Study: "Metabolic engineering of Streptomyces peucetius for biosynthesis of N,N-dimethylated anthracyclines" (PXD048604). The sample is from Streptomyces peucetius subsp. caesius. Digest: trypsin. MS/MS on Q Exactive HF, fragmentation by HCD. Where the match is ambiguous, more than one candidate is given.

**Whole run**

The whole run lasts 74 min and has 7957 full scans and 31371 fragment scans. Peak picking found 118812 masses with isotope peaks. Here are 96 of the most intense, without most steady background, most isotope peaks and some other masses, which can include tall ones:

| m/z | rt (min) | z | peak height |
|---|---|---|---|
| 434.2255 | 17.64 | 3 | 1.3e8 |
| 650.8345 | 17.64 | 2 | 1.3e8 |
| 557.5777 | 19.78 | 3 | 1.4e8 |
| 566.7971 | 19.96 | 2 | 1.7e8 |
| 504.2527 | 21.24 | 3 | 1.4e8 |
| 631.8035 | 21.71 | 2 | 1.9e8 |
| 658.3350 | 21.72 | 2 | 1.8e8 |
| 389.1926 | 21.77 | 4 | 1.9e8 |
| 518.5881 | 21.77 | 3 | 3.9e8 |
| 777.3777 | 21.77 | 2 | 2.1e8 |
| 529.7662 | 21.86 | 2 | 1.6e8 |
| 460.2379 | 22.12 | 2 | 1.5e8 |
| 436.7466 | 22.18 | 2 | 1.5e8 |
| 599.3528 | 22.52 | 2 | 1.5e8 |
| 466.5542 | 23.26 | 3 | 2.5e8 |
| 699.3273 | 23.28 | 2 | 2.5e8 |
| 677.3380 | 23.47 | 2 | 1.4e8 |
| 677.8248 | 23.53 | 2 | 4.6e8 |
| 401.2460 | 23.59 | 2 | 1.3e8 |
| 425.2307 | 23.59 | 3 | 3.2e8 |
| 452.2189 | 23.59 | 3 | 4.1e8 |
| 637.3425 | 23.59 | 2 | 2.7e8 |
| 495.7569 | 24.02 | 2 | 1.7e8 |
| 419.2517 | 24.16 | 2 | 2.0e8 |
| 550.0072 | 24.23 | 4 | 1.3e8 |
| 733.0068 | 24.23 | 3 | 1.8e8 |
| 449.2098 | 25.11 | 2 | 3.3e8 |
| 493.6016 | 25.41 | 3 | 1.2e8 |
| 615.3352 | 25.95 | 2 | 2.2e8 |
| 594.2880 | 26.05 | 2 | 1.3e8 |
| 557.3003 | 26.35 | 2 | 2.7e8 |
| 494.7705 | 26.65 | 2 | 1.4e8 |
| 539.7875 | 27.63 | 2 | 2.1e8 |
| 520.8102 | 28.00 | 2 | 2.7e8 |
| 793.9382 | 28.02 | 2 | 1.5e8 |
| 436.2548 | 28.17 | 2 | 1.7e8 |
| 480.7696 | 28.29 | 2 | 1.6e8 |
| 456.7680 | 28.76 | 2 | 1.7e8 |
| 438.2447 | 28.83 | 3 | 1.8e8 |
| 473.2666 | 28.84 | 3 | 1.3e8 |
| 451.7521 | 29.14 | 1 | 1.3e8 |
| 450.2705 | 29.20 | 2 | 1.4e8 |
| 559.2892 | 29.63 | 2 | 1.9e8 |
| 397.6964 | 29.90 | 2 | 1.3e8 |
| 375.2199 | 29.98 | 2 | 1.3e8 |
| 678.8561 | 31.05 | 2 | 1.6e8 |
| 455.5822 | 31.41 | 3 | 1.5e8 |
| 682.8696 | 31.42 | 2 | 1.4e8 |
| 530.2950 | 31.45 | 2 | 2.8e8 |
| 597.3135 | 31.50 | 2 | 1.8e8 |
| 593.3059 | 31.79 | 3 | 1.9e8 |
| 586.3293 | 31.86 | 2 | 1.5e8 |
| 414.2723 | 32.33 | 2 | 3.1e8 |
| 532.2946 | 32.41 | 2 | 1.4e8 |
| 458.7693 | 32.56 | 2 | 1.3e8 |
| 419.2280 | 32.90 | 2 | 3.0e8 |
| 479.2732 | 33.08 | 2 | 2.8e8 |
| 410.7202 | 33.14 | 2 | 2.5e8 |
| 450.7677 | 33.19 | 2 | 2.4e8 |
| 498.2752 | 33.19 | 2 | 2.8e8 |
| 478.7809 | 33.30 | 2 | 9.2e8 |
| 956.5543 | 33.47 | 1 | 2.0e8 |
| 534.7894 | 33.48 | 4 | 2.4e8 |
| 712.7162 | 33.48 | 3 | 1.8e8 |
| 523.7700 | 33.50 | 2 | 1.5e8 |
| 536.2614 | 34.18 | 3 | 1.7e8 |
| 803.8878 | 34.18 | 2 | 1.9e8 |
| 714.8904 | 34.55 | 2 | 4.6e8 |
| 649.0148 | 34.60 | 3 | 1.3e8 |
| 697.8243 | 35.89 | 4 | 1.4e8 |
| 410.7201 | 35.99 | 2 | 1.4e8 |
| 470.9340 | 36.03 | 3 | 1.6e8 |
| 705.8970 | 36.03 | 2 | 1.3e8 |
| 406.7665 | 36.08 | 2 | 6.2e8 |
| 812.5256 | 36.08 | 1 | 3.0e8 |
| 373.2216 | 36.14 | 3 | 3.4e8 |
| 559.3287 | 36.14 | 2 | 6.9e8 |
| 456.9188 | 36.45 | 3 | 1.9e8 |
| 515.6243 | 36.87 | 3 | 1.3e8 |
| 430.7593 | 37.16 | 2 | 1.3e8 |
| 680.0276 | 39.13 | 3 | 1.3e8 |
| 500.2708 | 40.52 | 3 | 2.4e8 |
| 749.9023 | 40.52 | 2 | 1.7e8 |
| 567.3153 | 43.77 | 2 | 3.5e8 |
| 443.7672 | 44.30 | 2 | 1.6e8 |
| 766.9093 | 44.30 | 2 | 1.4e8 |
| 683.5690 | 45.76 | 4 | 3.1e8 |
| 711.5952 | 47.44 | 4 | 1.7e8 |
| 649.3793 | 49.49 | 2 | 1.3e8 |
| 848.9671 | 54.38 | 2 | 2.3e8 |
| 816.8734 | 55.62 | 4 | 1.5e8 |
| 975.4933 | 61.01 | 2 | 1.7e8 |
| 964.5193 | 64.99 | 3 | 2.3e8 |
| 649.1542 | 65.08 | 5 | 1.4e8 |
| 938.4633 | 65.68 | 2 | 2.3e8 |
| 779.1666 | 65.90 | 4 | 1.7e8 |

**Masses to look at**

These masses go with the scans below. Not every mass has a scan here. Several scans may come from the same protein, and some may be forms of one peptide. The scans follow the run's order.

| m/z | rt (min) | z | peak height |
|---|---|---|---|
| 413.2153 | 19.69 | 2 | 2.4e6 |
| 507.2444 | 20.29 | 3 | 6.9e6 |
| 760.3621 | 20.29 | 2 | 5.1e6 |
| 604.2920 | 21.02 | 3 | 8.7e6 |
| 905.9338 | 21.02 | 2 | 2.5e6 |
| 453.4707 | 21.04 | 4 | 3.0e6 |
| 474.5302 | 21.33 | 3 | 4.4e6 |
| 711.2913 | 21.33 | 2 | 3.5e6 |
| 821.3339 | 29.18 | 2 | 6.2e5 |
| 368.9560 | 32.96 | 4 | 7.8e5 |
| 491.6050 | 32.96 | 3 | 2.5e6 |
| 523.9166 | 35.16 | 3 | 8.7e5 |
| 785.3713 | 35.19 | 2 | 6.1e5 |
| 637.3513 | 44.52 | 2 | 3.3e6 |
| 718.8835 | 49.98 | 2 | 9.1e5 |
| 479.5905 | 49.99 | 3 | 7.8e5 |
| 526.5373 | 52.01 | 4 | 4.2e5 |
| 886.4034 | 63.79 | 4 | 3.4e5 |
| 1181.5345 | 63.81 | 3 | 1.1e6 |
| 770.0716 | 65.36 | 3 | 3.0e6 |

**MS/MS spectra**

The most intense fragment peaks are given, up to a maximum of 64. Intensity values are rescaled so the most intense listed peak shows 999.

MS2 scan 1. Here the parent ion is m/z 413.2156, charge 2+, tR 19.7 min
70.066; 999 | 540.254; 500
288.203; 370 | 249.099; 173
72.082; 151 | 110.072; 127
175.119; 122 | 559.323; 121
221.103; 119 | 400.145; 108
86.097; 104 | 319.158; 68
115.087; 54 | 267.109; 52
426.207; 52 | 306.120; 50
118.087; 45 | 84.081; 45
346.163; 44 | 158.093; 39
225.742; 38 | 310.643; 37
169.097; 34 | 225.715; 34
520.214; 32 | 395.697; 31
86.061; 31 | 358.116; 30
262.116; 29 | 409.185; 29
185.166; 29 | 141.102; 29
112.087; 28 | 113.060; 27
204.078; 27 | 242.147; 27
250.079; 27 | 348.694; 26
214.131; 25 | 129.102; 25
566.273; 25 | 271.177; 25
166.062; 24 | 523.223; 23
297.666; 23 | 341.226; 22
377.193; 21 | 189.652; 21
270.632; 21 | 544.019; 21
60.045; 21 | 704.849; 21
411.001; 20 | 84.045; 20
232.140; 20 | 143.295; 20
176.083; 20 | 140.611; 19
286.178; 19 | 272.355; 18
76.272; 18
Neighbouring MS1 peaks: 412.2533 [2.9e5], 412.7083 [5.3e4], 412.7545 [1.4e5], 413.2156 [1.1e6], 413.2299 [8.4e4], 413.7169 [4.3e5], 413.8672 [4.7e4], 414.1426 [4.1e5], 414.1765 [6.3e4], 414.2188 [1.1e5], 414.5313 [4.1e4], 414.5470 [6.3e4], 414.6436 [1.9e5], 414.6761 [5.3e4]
What each peak is:
118.087: y_1
286.178: y_3
214.131: b_2
426.207: b_4
540.254: b_5
270.632: b_5^2+
319.158: b_6^2+
409.185: b_4-NH3
523.223: b_5-NH3
262.116: b_5-NH3^2+
310.643: b_6-NH3^2+
346.163: b_7-NH3^2+
141.102: PA-CO internal
169.097: PA internal
70.066: immonium P
72.082: immonium V
112.087: immonium R-NH3
Leading candidate: GRPDNPAV
ID confidence: doubtful
Other contenders: EHGVDLR [doubtful]

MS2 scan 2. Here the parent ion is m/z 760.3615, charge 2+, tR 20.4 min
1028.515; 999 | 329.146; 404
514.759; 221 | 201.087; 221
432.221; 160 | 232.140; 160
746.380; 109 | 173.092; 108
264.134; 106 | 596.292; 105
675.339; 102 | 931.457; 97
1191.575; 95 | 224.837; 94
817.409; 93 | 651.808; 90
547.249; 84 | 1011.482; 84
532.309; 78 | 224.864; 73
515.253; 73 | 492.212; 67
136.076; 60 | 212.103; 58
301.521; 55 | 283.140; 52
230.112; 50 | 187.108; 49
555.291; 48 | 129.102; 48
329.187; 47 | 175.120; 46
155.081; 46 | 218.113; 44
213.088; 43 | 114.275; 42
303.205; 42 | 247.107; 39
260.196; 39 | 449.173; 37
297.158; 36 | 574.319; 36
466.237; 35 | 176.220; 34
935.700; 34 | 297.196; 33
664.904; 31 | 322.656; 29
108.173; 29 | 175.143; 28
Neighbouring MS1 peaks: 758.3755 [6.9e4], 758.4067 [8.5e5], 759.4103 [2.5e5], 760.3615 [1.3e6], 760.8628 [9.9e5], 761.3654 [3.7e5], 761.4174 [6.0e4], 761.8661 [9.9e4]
What each peak is:
175.120: y_1
232.140: y_2
432.221: y_4
547.249: y_5
675.339: y_6
746.380: y_7
817.409: y_8
931.457: y_9
466.237: y_9^2+
1028.515: y_10
514.759: y_10^2+
1191.575: y_11
596.292: y_11^2+
201.087: b_2
329.146: b_3
492.212: b_4
1011.482: y_10-NH3
651.808: y_12-NH3^2+
173.092: a_2
212.103: PN internal
283.140: PNA internal
136.076: immonium Y
Leading candidate: AEQYPNAAKDAEGR
ID confidence: confident

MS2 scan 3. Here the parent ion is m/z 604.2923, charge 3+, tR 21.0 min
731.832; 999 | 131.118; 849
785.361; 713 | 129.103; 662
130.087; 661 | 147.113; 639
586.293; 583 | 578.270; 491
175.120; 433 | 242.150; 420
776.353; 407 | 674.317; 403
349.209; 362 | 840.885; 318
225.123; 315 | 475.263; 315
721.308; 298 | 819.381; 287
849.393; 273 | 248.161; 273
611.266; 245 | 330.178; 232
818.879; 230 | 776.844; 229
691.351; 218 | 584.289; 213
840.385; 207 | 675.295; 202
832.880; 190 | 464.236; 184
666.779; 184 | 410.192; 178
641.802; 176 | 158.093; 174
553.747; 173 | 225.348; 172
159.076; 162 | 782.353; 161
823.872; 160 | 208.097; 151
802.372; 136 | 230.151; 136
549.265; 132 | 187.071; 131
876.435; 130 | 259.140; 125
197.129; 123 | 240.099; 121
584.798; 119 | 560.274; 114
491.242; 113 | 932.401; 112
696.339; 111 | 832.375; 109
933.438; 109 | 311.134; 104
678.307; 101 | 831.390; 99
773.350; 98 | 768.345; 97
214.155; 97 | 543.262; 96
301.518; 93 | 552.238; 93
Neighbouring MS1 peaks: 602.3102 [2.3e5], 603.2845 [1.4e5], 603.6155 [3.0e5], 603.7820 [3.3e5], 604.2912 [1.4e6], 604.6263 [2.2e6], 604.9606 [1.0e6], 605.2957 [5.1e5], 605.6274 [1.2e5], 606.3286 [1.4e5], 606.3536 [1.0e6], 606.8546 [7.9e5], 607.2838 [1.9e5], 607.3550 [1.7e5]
What each peak is:
147.113: y_1
248.161: y_2
349.209: y_3
464.236: y_4
584.289: y_9^2+
641.802: y_10^2+
785.361: y_13^2+
849.393: y_14^2+
242.150: b_2
674.317: b_11^2+
731.832: b_12^2+
782.353: b_13^2+
832.880: b_14^2+
129.103: y_1-H2O
130.087: y_1-NH3
230.151: y_2-H2O
776.353: y_13-H2O^2+
776.844: y_13-NH3^2+
840.385: y_14-H2O^2+
840.885: y_14-NH3^2+
225.123: b_2-NH3
773.350: b_13-H2O^2+
823.872: b_14-H2O^2+
214.155: a_2
159.076: SA internal
Leading candidate: LQSAEDRERFDDTTK
ID confidence: confident
From: Fumarate reductase iron-sulfur subunit (OGH68_22580, A0ABY6IAD2)

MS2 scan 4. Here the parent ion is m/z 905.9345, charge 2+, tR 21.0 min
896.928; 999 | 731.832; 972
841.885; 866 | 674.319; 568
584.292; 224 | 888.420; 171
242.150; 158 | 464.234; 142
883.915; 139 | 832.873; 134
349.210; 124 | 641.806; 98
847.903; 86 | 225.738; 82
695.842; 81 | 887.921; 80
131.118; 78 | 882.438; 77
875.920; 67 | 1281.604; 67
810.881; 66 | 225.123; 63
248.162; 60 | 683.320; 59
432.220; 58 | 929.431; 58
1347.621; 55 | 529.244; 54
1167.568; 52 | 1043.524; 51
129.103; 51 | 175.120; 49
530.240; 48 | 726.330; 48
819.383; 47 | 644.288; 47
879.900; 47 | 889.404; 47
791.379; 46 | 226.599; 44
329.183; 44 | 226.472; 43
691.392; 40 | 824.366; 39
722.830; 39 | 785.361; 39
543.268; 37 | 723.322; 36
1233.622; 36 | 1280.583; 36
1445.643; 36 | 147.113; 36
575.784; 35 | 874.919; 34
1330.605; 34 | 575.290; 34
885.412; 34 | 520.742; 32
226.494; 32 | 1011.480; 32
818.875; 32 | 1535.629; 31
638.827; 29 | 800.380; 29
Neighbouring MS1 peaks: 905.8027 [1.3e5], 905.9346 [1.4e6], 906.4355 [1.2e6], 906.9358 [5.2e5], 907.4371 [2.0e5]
Same neutral mass as scan 3, in a different charge state and at about the same time. The peaks in common include that scan's b_14^2+, y_1, y_2, y_3, y_4, y_9^2+, y_10^2+ and y_13^2+.
What each peak is:
147.113: y_1
248.162: y_2
349.210: y_3
464.234: y_4
726.330: y_6
882.438: y_7
1011.480: y_8
1167.568: y_9
584.292: y_9^2+
641.806: y_10^2+
785.361: y_13^2+
242.150: b_2
329.183: b_3
644.288: b_6
800.380: b_7
929.431: b_8
543.268: b_9^2+
1347.621: b_11
674.319: b_11^2+
731.832: b_12^2+
832.873: b_14^2+
129.103: y_1-H2O
575.290: y_9-H2O^2+
575.784: y_9-NH3^2+
225.123: b_2-NH3
1330.605: b_11-NH3
1445.643: b_12-NH3
722.830: b_12-H2O^2+
723.322: b_12-NH3^2+
824.366: b_14-NH3^2+
896.928: parent-H2O^2+
Leading candidate: LQSAEDRERFDDTTK
ID confidence: confident
From: Fumarate reductase iron-sulfur subunit (OGH68_22580, A0ABY6IAD2)

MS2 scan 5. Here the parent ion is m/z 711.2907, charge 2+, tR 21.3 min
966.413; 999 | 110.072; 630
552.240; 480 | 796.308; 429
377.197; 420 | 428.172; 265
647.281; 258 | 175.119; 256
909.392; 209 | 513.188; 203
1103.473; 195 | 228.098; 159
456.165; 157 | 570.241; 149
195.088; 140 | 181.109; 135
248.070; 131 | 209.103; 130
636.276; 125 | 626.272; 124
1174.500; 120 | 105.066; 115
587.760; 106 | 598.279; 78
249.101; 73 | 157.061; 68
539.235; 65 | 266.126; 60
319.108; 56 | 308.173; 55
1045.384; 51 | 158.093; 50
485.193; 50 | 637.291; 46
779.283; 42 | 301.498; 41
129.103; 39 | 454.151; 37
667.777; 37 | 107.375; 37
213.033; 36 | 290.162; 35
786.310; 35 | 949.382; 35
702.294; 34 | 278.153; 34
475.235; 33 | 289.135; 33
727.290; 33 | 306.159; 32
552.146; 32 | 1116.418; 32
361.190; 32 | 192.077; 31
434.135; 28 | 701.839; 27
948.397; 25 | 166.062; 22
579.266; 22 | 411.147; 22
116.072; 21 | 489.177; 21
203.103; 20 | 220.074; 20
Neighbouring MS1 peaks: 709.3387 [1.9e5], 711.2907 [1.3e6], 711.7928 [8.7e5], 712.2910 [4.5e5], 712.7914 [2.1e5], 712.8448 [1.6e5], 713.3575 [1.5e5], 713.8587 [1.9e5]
What each peak is:
175.119: y_1
306.159: y_2
377.197: y_3
636.276: y_6
796.308: y_7
909.392: y_8
966.413: y_9
1103.473: y_10
552.240: y_10^2+
1174.500: y_11
587.760: y_11^2+
667.777: y_12^2+
248.070: b_2
319.108: b_3
456.165: b_4
513.188: b_5
626.272: b_6
786.310: b_7
1045.384: b_10
1116.418: b_11
158.093: y_1-NH3
289.135: y_2-NH3
779.283: y_7-NH3
948.397: y_9-H2O
949.382: y_9-NH3
220.074: a_2
428.172: a_4
485.193: a_5
598.279: a_6
181.109: AH-CO internal
195.088: HG internal
209.103: AH internal
266.126: AHG internal
308.173: HGI internal
110.072: immonium H
Leading candidate: SC[Carbamidomethyl]AHGIC[Carbamidomethyl]GSDAMR
ID confidence: confident
From: Fumarate reductase iron-sulfur subunit (OGH68_22580, A0ABY6IAD2)

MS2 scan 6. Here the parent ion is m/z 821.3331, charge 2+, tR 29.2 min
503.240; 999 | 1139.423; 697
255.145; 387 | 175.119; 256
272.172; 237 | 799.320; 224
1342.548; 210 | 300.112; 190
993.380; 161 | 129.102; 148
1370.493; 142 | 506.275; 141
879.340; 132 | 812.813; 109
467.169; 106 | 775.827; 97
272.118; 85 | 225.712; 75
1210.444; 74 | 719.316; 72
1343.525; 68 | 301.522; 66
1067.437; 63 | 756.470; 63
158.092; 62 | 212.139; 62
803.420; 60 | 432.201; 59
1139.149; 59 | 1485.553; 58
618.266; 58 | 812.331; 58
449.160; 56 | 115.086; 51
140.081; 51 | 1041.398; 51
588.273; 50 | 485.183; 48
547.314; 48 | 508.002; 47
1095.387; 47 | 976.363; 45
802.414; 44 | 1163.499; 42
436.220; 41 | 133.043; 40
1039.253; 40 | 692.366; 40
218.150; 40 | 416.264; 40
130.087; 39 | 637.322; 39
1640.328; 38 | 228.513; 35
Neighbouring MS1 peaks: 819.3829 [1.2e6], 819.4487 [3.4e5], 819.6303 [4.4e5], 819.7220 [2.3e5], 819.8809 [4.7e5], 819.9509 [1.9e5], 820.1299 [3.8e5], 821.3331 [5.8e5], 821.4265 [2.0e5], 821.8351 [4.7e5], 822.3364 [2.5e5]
What each peak is:
175.119: y_1
272.172: y_2
432.201: y_3
503.240: y_4
618.266: y_5
719.316: y_6
879.340: y_7
993.380: y_8
1342.548: y_11
300.112: b_2
1139.423: b_9
1370.493: b_11
158.092: y_1-NH3
255.145: y_2-NH3
976.363: y_8-NH3
485.183: b_4-NH3
272.118: a_2
812.331: parent-H2O^2+
812.813: parent-NH3^2+
506.275: RTTF internal
133.043: immonium C(cam)
Leading candidate: C[Pyro-carbamidomethyl]RTTFNC[Carbamidomethyl]TDAC[Carbamidomethyl]PR
ID confidence: leaning
From: Fumarate reductase iron-sulfur subunit (OGH68_22580, A0ABY6IAD2), if the peptide is right

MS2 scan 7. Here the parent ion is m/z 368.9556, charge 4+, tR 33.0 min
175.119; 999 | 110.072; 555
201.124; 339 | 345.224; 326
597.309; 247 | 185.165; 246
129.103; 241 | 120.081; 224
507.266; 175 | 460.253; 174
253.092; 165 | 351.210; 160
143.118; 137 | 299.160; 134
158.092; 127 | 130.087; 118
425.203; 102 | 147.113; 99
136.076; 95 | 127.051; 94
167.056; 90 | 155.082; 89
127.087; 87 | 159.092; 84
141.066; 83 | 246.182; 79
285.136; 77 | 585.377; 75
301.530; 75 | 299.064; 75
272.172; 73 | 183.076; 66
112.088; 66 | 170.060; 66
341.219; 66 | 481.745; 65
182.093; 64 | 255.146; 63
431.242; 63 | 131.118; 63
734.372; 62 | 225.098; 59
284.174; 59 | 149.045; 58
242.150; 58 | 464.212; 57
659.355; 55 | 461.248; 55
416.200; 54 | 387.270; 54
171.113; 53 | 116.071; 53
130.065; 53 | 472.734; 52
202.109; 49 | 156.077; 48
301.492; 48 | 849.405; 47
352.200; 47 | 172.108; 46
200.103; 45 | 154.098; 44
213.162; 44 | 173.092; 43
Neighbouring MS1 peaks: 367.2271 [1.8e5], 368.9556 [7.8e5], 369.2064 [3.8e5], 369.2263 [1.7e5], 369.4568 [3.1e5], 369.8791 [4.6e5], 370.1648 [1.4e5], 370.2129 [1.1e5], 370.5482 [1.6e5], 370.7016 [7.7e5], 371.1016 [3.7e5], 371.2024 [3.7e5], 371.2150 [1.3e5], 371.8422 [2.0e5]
What each peak is:
175.119: y_1
345.224: y_3
460.253: y_4
597.309: y_5
299.160: y_5^2+
734.372: y_6
849.405: y_7
425.203: y_7^2+
481.745: y_8^2+
213.162: b_2
341.219: b_3
158.092: y_1-NH3
416.200: y_7-H2O^2+
185.165: a_2
143.118: AV-CO internal
171.113: AV internal
172.108: QA-CO internal
200.103: QA internal
225.098: DH-CO internal
242.150: LQ internal
253.092: DH internal
110.072: immonium H
112.088: immonium R-NH3
Leading candidate: VLQAVLDHHDGLR
ID confidence: confident

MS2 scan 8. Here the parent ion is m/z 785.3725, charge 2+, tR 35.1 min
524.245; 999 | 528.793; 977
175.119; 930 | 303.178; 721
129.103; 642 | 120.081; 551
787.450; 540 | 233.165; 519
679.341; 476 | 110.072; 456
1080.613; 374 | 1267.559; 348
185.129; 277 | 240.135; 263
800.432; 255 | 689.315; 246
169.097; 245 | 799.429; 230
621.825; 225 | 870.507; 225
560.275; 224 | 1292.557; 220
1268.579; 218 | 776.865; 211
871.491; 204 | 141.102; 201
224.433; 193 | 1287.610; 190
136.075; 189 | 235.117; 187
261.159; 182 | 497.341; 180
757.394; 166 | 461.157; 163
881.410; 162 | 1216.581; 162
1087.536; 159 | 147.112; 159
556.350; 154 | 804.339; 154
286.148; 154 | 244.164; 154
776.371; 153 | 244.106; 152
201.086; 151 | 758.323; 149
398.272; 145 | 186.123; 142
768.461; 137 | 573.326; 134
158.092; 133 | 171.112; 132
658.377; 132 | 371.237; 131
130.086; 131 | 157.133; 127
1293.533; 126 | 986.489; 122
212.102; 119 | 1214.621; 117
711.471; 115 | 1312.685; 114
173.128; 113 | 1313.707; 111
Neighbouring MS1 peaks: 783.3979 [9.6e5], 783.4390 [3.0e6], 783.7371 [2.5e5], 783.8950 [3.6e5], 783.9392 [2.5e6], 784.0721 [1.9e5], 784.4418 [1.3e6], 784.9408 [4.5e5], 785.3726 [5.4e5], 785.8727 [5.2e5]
What each peak is:
175.119: y_1
303.178: y_2
560.275: y_5
689.315: y_6
804.339: y_7
524.245: y_9^2+
261.159: b_2
881.410: b_7
1267.559: b_11
158.092: y_1-NH3
286.148: y_2-NH3
1292.557: y_11-NH3
233.165: a_2
776.371: parent-H2O^2+
776.865: parent-NH3^2+
120.081: immonium F
Leading candidate: FIFDSRDEAGEQR
ID confidence: confident
From: Fumarate reductase iron-sulfur subunit (OGH68_22580, A0ABY6IAD2)

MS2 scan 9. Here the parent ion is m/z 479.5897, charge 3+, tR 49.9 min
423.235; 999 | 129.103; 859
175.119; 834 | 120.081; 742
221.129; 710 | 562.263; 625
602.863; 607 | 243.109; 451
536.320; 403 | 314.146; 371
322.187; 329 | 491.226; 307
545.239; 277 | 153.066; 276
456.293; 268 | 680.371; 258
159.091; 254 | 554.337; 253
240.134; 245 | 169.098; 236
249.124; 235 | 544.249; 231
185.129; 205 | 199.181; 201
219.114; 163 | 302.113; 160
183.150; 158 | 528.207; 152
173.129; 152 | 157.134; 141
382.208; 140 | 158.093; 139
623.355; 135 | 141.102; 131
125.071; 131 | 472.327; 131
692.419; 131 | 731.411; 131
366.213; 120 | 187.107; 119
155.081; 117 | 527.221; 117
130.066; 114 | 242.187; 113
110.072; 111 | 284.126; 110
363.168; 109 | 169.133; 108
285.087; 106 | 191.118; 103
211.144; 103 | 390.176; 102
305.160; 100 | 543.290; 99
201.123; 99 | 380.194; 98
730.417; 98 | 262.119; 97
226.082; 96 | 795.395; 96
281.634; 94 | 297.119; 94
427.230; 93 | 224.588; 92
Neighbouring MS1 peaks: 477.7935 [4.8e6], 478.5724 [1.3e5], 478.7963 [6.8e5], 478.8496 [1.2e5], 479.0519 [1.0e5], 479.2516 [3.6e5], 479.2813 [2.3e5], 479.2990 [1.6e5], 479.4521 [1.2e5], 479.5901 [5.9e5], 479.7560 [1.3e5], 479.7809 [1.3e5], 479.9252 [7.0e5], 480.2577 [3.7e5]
What each peak is:
175.119: y_1
322.187: y_2
423.235: y_3
536.320: y_4
623.355: y_5
680.371: y_6
795.395: y_7
242.187: b_2
543.290: b_4
158.093: y_1-NH3
305.160: y_2-NH3
120.081: immonium F
159.091: immonium W
Leading candidate: IKWDVDGSLTFR
ID confidence: confident
From: Fumarate reductase iron-sulfur subunit (OGH68_22580, A0ABY6IAD2)

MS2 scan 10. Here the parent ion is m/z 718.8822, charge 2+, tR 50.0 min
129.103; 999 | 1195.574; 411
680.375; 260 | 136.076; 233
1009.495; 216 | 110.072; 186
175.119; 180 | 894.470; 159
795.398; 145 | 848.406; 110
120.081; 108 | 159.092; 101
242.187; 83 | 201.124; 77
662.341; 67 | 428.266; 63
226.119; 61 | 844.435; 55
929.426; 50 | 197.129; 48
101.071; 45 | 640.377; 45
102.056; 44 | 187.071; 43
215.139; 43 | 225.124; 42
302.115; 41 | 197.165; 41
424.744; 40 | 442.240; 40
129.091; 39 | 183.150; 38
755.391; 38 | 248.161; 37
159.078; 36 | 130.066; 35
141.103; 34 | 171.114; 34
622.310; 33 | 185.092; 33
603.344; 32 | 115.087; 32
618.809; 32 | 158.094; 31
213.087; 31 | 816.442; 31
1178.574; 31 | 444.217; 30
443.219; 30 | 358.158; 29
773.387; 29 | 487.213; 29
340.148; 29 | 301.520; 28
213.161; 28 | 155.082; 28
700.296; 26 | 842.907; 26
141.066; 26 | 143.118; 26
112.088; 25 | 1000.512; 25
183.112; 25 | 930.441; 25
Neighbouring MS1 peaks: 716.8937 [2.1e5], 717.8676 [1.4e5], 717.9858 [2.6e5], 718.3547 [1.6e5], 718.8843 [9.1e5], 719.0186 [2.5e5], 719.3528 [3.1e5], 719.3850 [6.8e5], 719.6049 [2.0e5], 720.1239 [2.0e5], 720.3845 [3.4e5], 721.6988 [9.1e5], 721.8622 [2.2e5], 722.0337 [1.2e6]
The same neutral mass as scan 9, in a different charge state and at about the same time. Shared peaks include that scan's b_2, y_1, y_6 and y_7.
What each peak is:
175.119: y_1
680.375: y_6
795.398: y_7
894.470: y_8
1009.495: y_9
1195.574: y_10
662.341: y_11^2+
242.187: b_2
428.266: b_3
158.094: y_1-NH3
112.088: immonium R-NH3
120.081: immonium F
159.092: immonium W
Leading candidate: IKWDVDGSLTFR
ID confidence: confident
From: Fumarate reductase iron-sulfur subunit (OGH68_22580, A0ABY6IAD2)

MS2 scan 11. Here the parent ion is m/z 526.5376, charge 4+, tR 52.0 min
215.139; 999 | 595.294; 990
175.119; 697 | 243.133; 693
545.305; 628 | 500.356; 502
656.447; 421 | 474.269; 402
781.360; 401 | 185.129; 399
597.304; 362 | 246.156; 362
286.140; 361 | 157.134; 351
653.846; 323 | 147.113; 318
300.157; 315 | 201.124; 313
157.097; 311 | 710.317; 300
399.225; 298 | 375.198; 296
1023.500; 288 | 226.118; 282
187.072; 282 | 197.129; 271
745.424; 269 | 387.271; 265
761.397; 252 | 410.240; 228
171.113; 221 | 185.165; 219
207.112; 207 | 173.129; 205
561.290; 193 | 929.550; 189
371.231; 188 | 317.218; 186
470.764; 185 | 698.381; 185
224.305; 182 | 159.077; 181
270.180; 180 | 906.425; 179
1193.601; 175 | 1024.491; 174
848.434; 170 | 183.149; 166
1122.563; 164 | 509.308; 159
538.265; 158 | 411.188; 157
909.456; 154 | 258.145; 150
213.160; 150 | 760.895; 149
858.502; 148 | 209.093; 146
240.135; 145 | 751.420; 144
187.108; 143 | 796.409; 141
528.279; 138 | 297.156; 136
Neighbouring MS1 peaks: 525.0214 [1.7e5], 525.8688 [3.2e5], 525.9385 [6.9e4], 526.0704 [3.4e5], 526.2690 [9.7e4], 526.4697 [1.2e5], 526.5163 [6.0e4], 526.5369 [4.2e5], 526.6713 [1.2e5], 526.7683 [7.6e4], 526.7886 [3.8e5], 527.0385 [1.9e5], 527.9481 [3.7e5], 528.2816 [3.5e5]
What each peak is:
175.119: y_1
538.265: y_4
595.294: y_5
710.317: y_6
781.360: y_7
909.456: y_8
1023.500: y_9
1122.563: y_10
1193.601: y_11
597.304: y_11^2+
653.846: y_12^2+
760.895: y_14^2+
796.409: y_15^2+
157.097: b_2
270.180: b_3
399.225: b_4
698.381: b_7
371.231: a_4
286.140: ADV internal
300.157: LAD internal
761.397: y_14^2+ isotope
Leading candidate: GVLELADVIAVNKADGPHER
ID confidence: confident
From: Methylmalonyl Co-A mutase-associated GTPase MeaB (meaB, A0ABY6I1Z9)

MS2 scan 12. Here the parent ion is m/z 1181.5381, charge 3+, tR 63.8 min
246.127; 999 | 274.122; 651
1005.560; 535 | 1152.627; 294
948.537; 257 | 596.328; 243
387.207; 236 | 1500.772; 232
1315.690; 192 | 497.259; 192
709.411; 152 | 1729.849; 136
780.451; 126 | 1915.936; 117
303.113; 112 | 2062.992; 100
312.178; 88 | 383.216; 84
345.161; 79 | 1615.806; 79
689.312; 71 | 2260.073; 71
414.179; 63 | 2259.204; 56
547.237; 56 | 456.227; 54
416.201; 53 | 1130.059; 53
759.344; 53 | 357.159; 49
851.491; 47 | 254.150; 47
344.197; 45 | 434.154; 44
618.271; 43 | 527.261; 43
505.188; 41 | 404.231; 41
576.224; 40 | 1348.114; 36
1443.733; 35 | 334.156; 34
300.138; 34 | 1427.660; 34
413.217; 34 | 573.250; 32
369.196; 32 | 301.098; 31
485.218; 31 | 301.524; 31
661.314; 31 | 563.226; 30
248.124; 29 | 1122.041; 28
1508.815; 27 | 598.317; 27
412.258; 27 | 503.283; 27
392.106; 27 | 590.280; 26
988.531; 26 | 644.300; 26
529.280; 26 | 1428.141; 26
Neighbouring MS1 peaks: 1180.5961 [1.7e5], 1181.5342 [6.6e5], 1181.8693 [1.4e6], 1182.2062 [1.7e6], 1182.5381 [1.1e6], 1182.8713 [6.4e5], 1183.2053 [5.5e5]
What each peak is:
312.178: y_2
383.216: y_3
497.259: y_4
596.328: y_5
709.411: y_6
780.451: y_7
851.491: y_8
948.537: y_9
1005.560: y_10
503.283: y_10^2+
1152.627: y_11
1315.690: y_12
1500.772: y_14
1615.806: y_15
1729.849: y_16
1915.936: y_17
2062.992: y_18
1130.059: y_20^2+
274.122: b_2
387.207: b_3
547.237: b_4
618.271: b_5
689.312: b_6
988.531: y_10-NH3
369.196: b_3-H2O
246.127: a_2
590.280: a_5
661.314: a_6
303.113: C[Carbamidomethyl]AA internal
334.156: FW internal
344.197: PVF internal
345.161: LC[Carbamidomethyl]A internal
357.159: C[Carbamidomethyl]PV internal
563.226: FWND internal
759.344: PVFWND internal
Leading candidate: C[Carbamidomethyl]ILC[Carbamidomethyl]AAC[Carbamidomethyl]TSSC[Carbamidomethyl]PVFWNDGQYFGPAAIVNAHR
ID confidence: confident
From: Fumarate reductase iron-sulfur subunit (OGH68_22580, A0ABY6IAD2)

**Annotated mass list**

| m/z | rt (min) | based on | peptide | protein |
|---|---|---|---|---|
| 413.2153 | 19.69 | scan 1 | GRPDNPAV (only a guess) | - |
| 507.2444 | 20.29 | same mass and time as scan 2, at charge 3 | AEQYPNAAKDAEGR | - |
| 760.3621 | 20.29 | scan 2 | AEQYPNAAKDAEGR | - |
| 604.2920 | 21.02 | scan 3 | LQSAEDRERFDDTTK | Fumarate reductase iron-sulfur subunit (A0ABY6IAD2) |
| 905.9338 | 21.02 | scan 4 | LQSAEDRERFDDTTK | Fumarate reductase iron-sulfur subunit (A0ABY6IAD2) |
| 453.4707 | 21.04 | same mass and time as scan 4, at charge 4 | LQSAEDRERFDDTTK | Fumarate reductase iron-sulfur subunit (A0ABY6IAD2) |
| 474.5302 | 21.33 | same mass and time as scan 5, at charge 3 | SC[Carbamidomethyl]AHGIC[Carbamidomethyl]GSDAMR | Fumarate reductase iron-sulfur subunit (A0ABY6IAD2) |
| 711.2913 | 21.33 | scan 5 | SC[Carbamidomethyl]AHGIC[Carbamidomethyl]GSDAMR | Fumarate reductase iron-sulfur subunit (A0ABY6IAD2) |
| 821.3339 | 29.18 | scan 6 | C[Pyro-carbamidomethyl]RTTFNC[Carbamidomethyl]TDAC[Carbamidomethyl]PR (uncertain) | Fumarate reductase iron-sulfur subunit (A0ABY6IAD2), if the peptide is right |
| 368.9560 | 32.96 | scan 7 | VLQAVLDHHDGLR | - |
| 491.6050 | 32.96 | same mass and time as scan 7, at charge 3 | VLQAVLDHHDGLR | - |
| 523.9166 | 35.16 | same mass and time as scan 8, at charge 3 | FIFDSRDEAGEQR | Fumarate reductase iron-sulfur subunit (A0ABY6IAD2) |
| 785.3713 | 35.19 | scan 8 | FIFDSRDEAGEQR | Fumarate reductase iron-sulfur subunit (A0ABY6IAD2) |
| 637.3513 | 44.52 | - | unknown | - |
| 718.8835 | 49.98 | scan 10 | IKWDVDGSLTFR | Fumarate reductase iron-sulfur subunit (A0ABY6IAD2) |
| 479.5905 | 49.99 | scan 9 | IKWDVDGSLTFR | Fumarate reductase iron-sulfur subunit (A0ABY6IAD2) |
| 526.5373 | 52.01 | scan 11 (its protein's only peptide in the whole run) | GVLELADVIAVNKADGPHER | meaB (rests on one peptide) |
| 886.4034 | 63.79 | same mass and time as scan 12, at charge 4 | C[Carbamidomethyl]ILC[Carbamidomethyl]AAC[Carbamidomethyl]TSSC[Carbamidomethyl]PVFWNDGQYFGPAAIVNAHR | Fumarate reductase iron-sulfur subunit (A0ABY6IAD2) |
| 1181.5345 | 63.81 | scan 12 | C[Carbamidomethyl]ILC[Carbamidomethyl]AAC[Carbamidomethyl]TSSC[Carbamidomethyl]PVFWNDGQYFGPAAIVNAHR | Fumarate reductase iron-sulfur subunit (A0ABY6IAD2) |
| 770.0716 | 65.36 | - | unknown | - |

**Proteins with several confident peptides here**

- Scans 3, 4, 5, 8, 9, 10 and 12: 5 peptides of Fumarate reductase iron-sulfur subunit (OGH68_22580, A0ABY6IAD2). These scans cover residues 58-69, 71-83 and 149-207 of its 252 residues. Scan 6 may belong here too.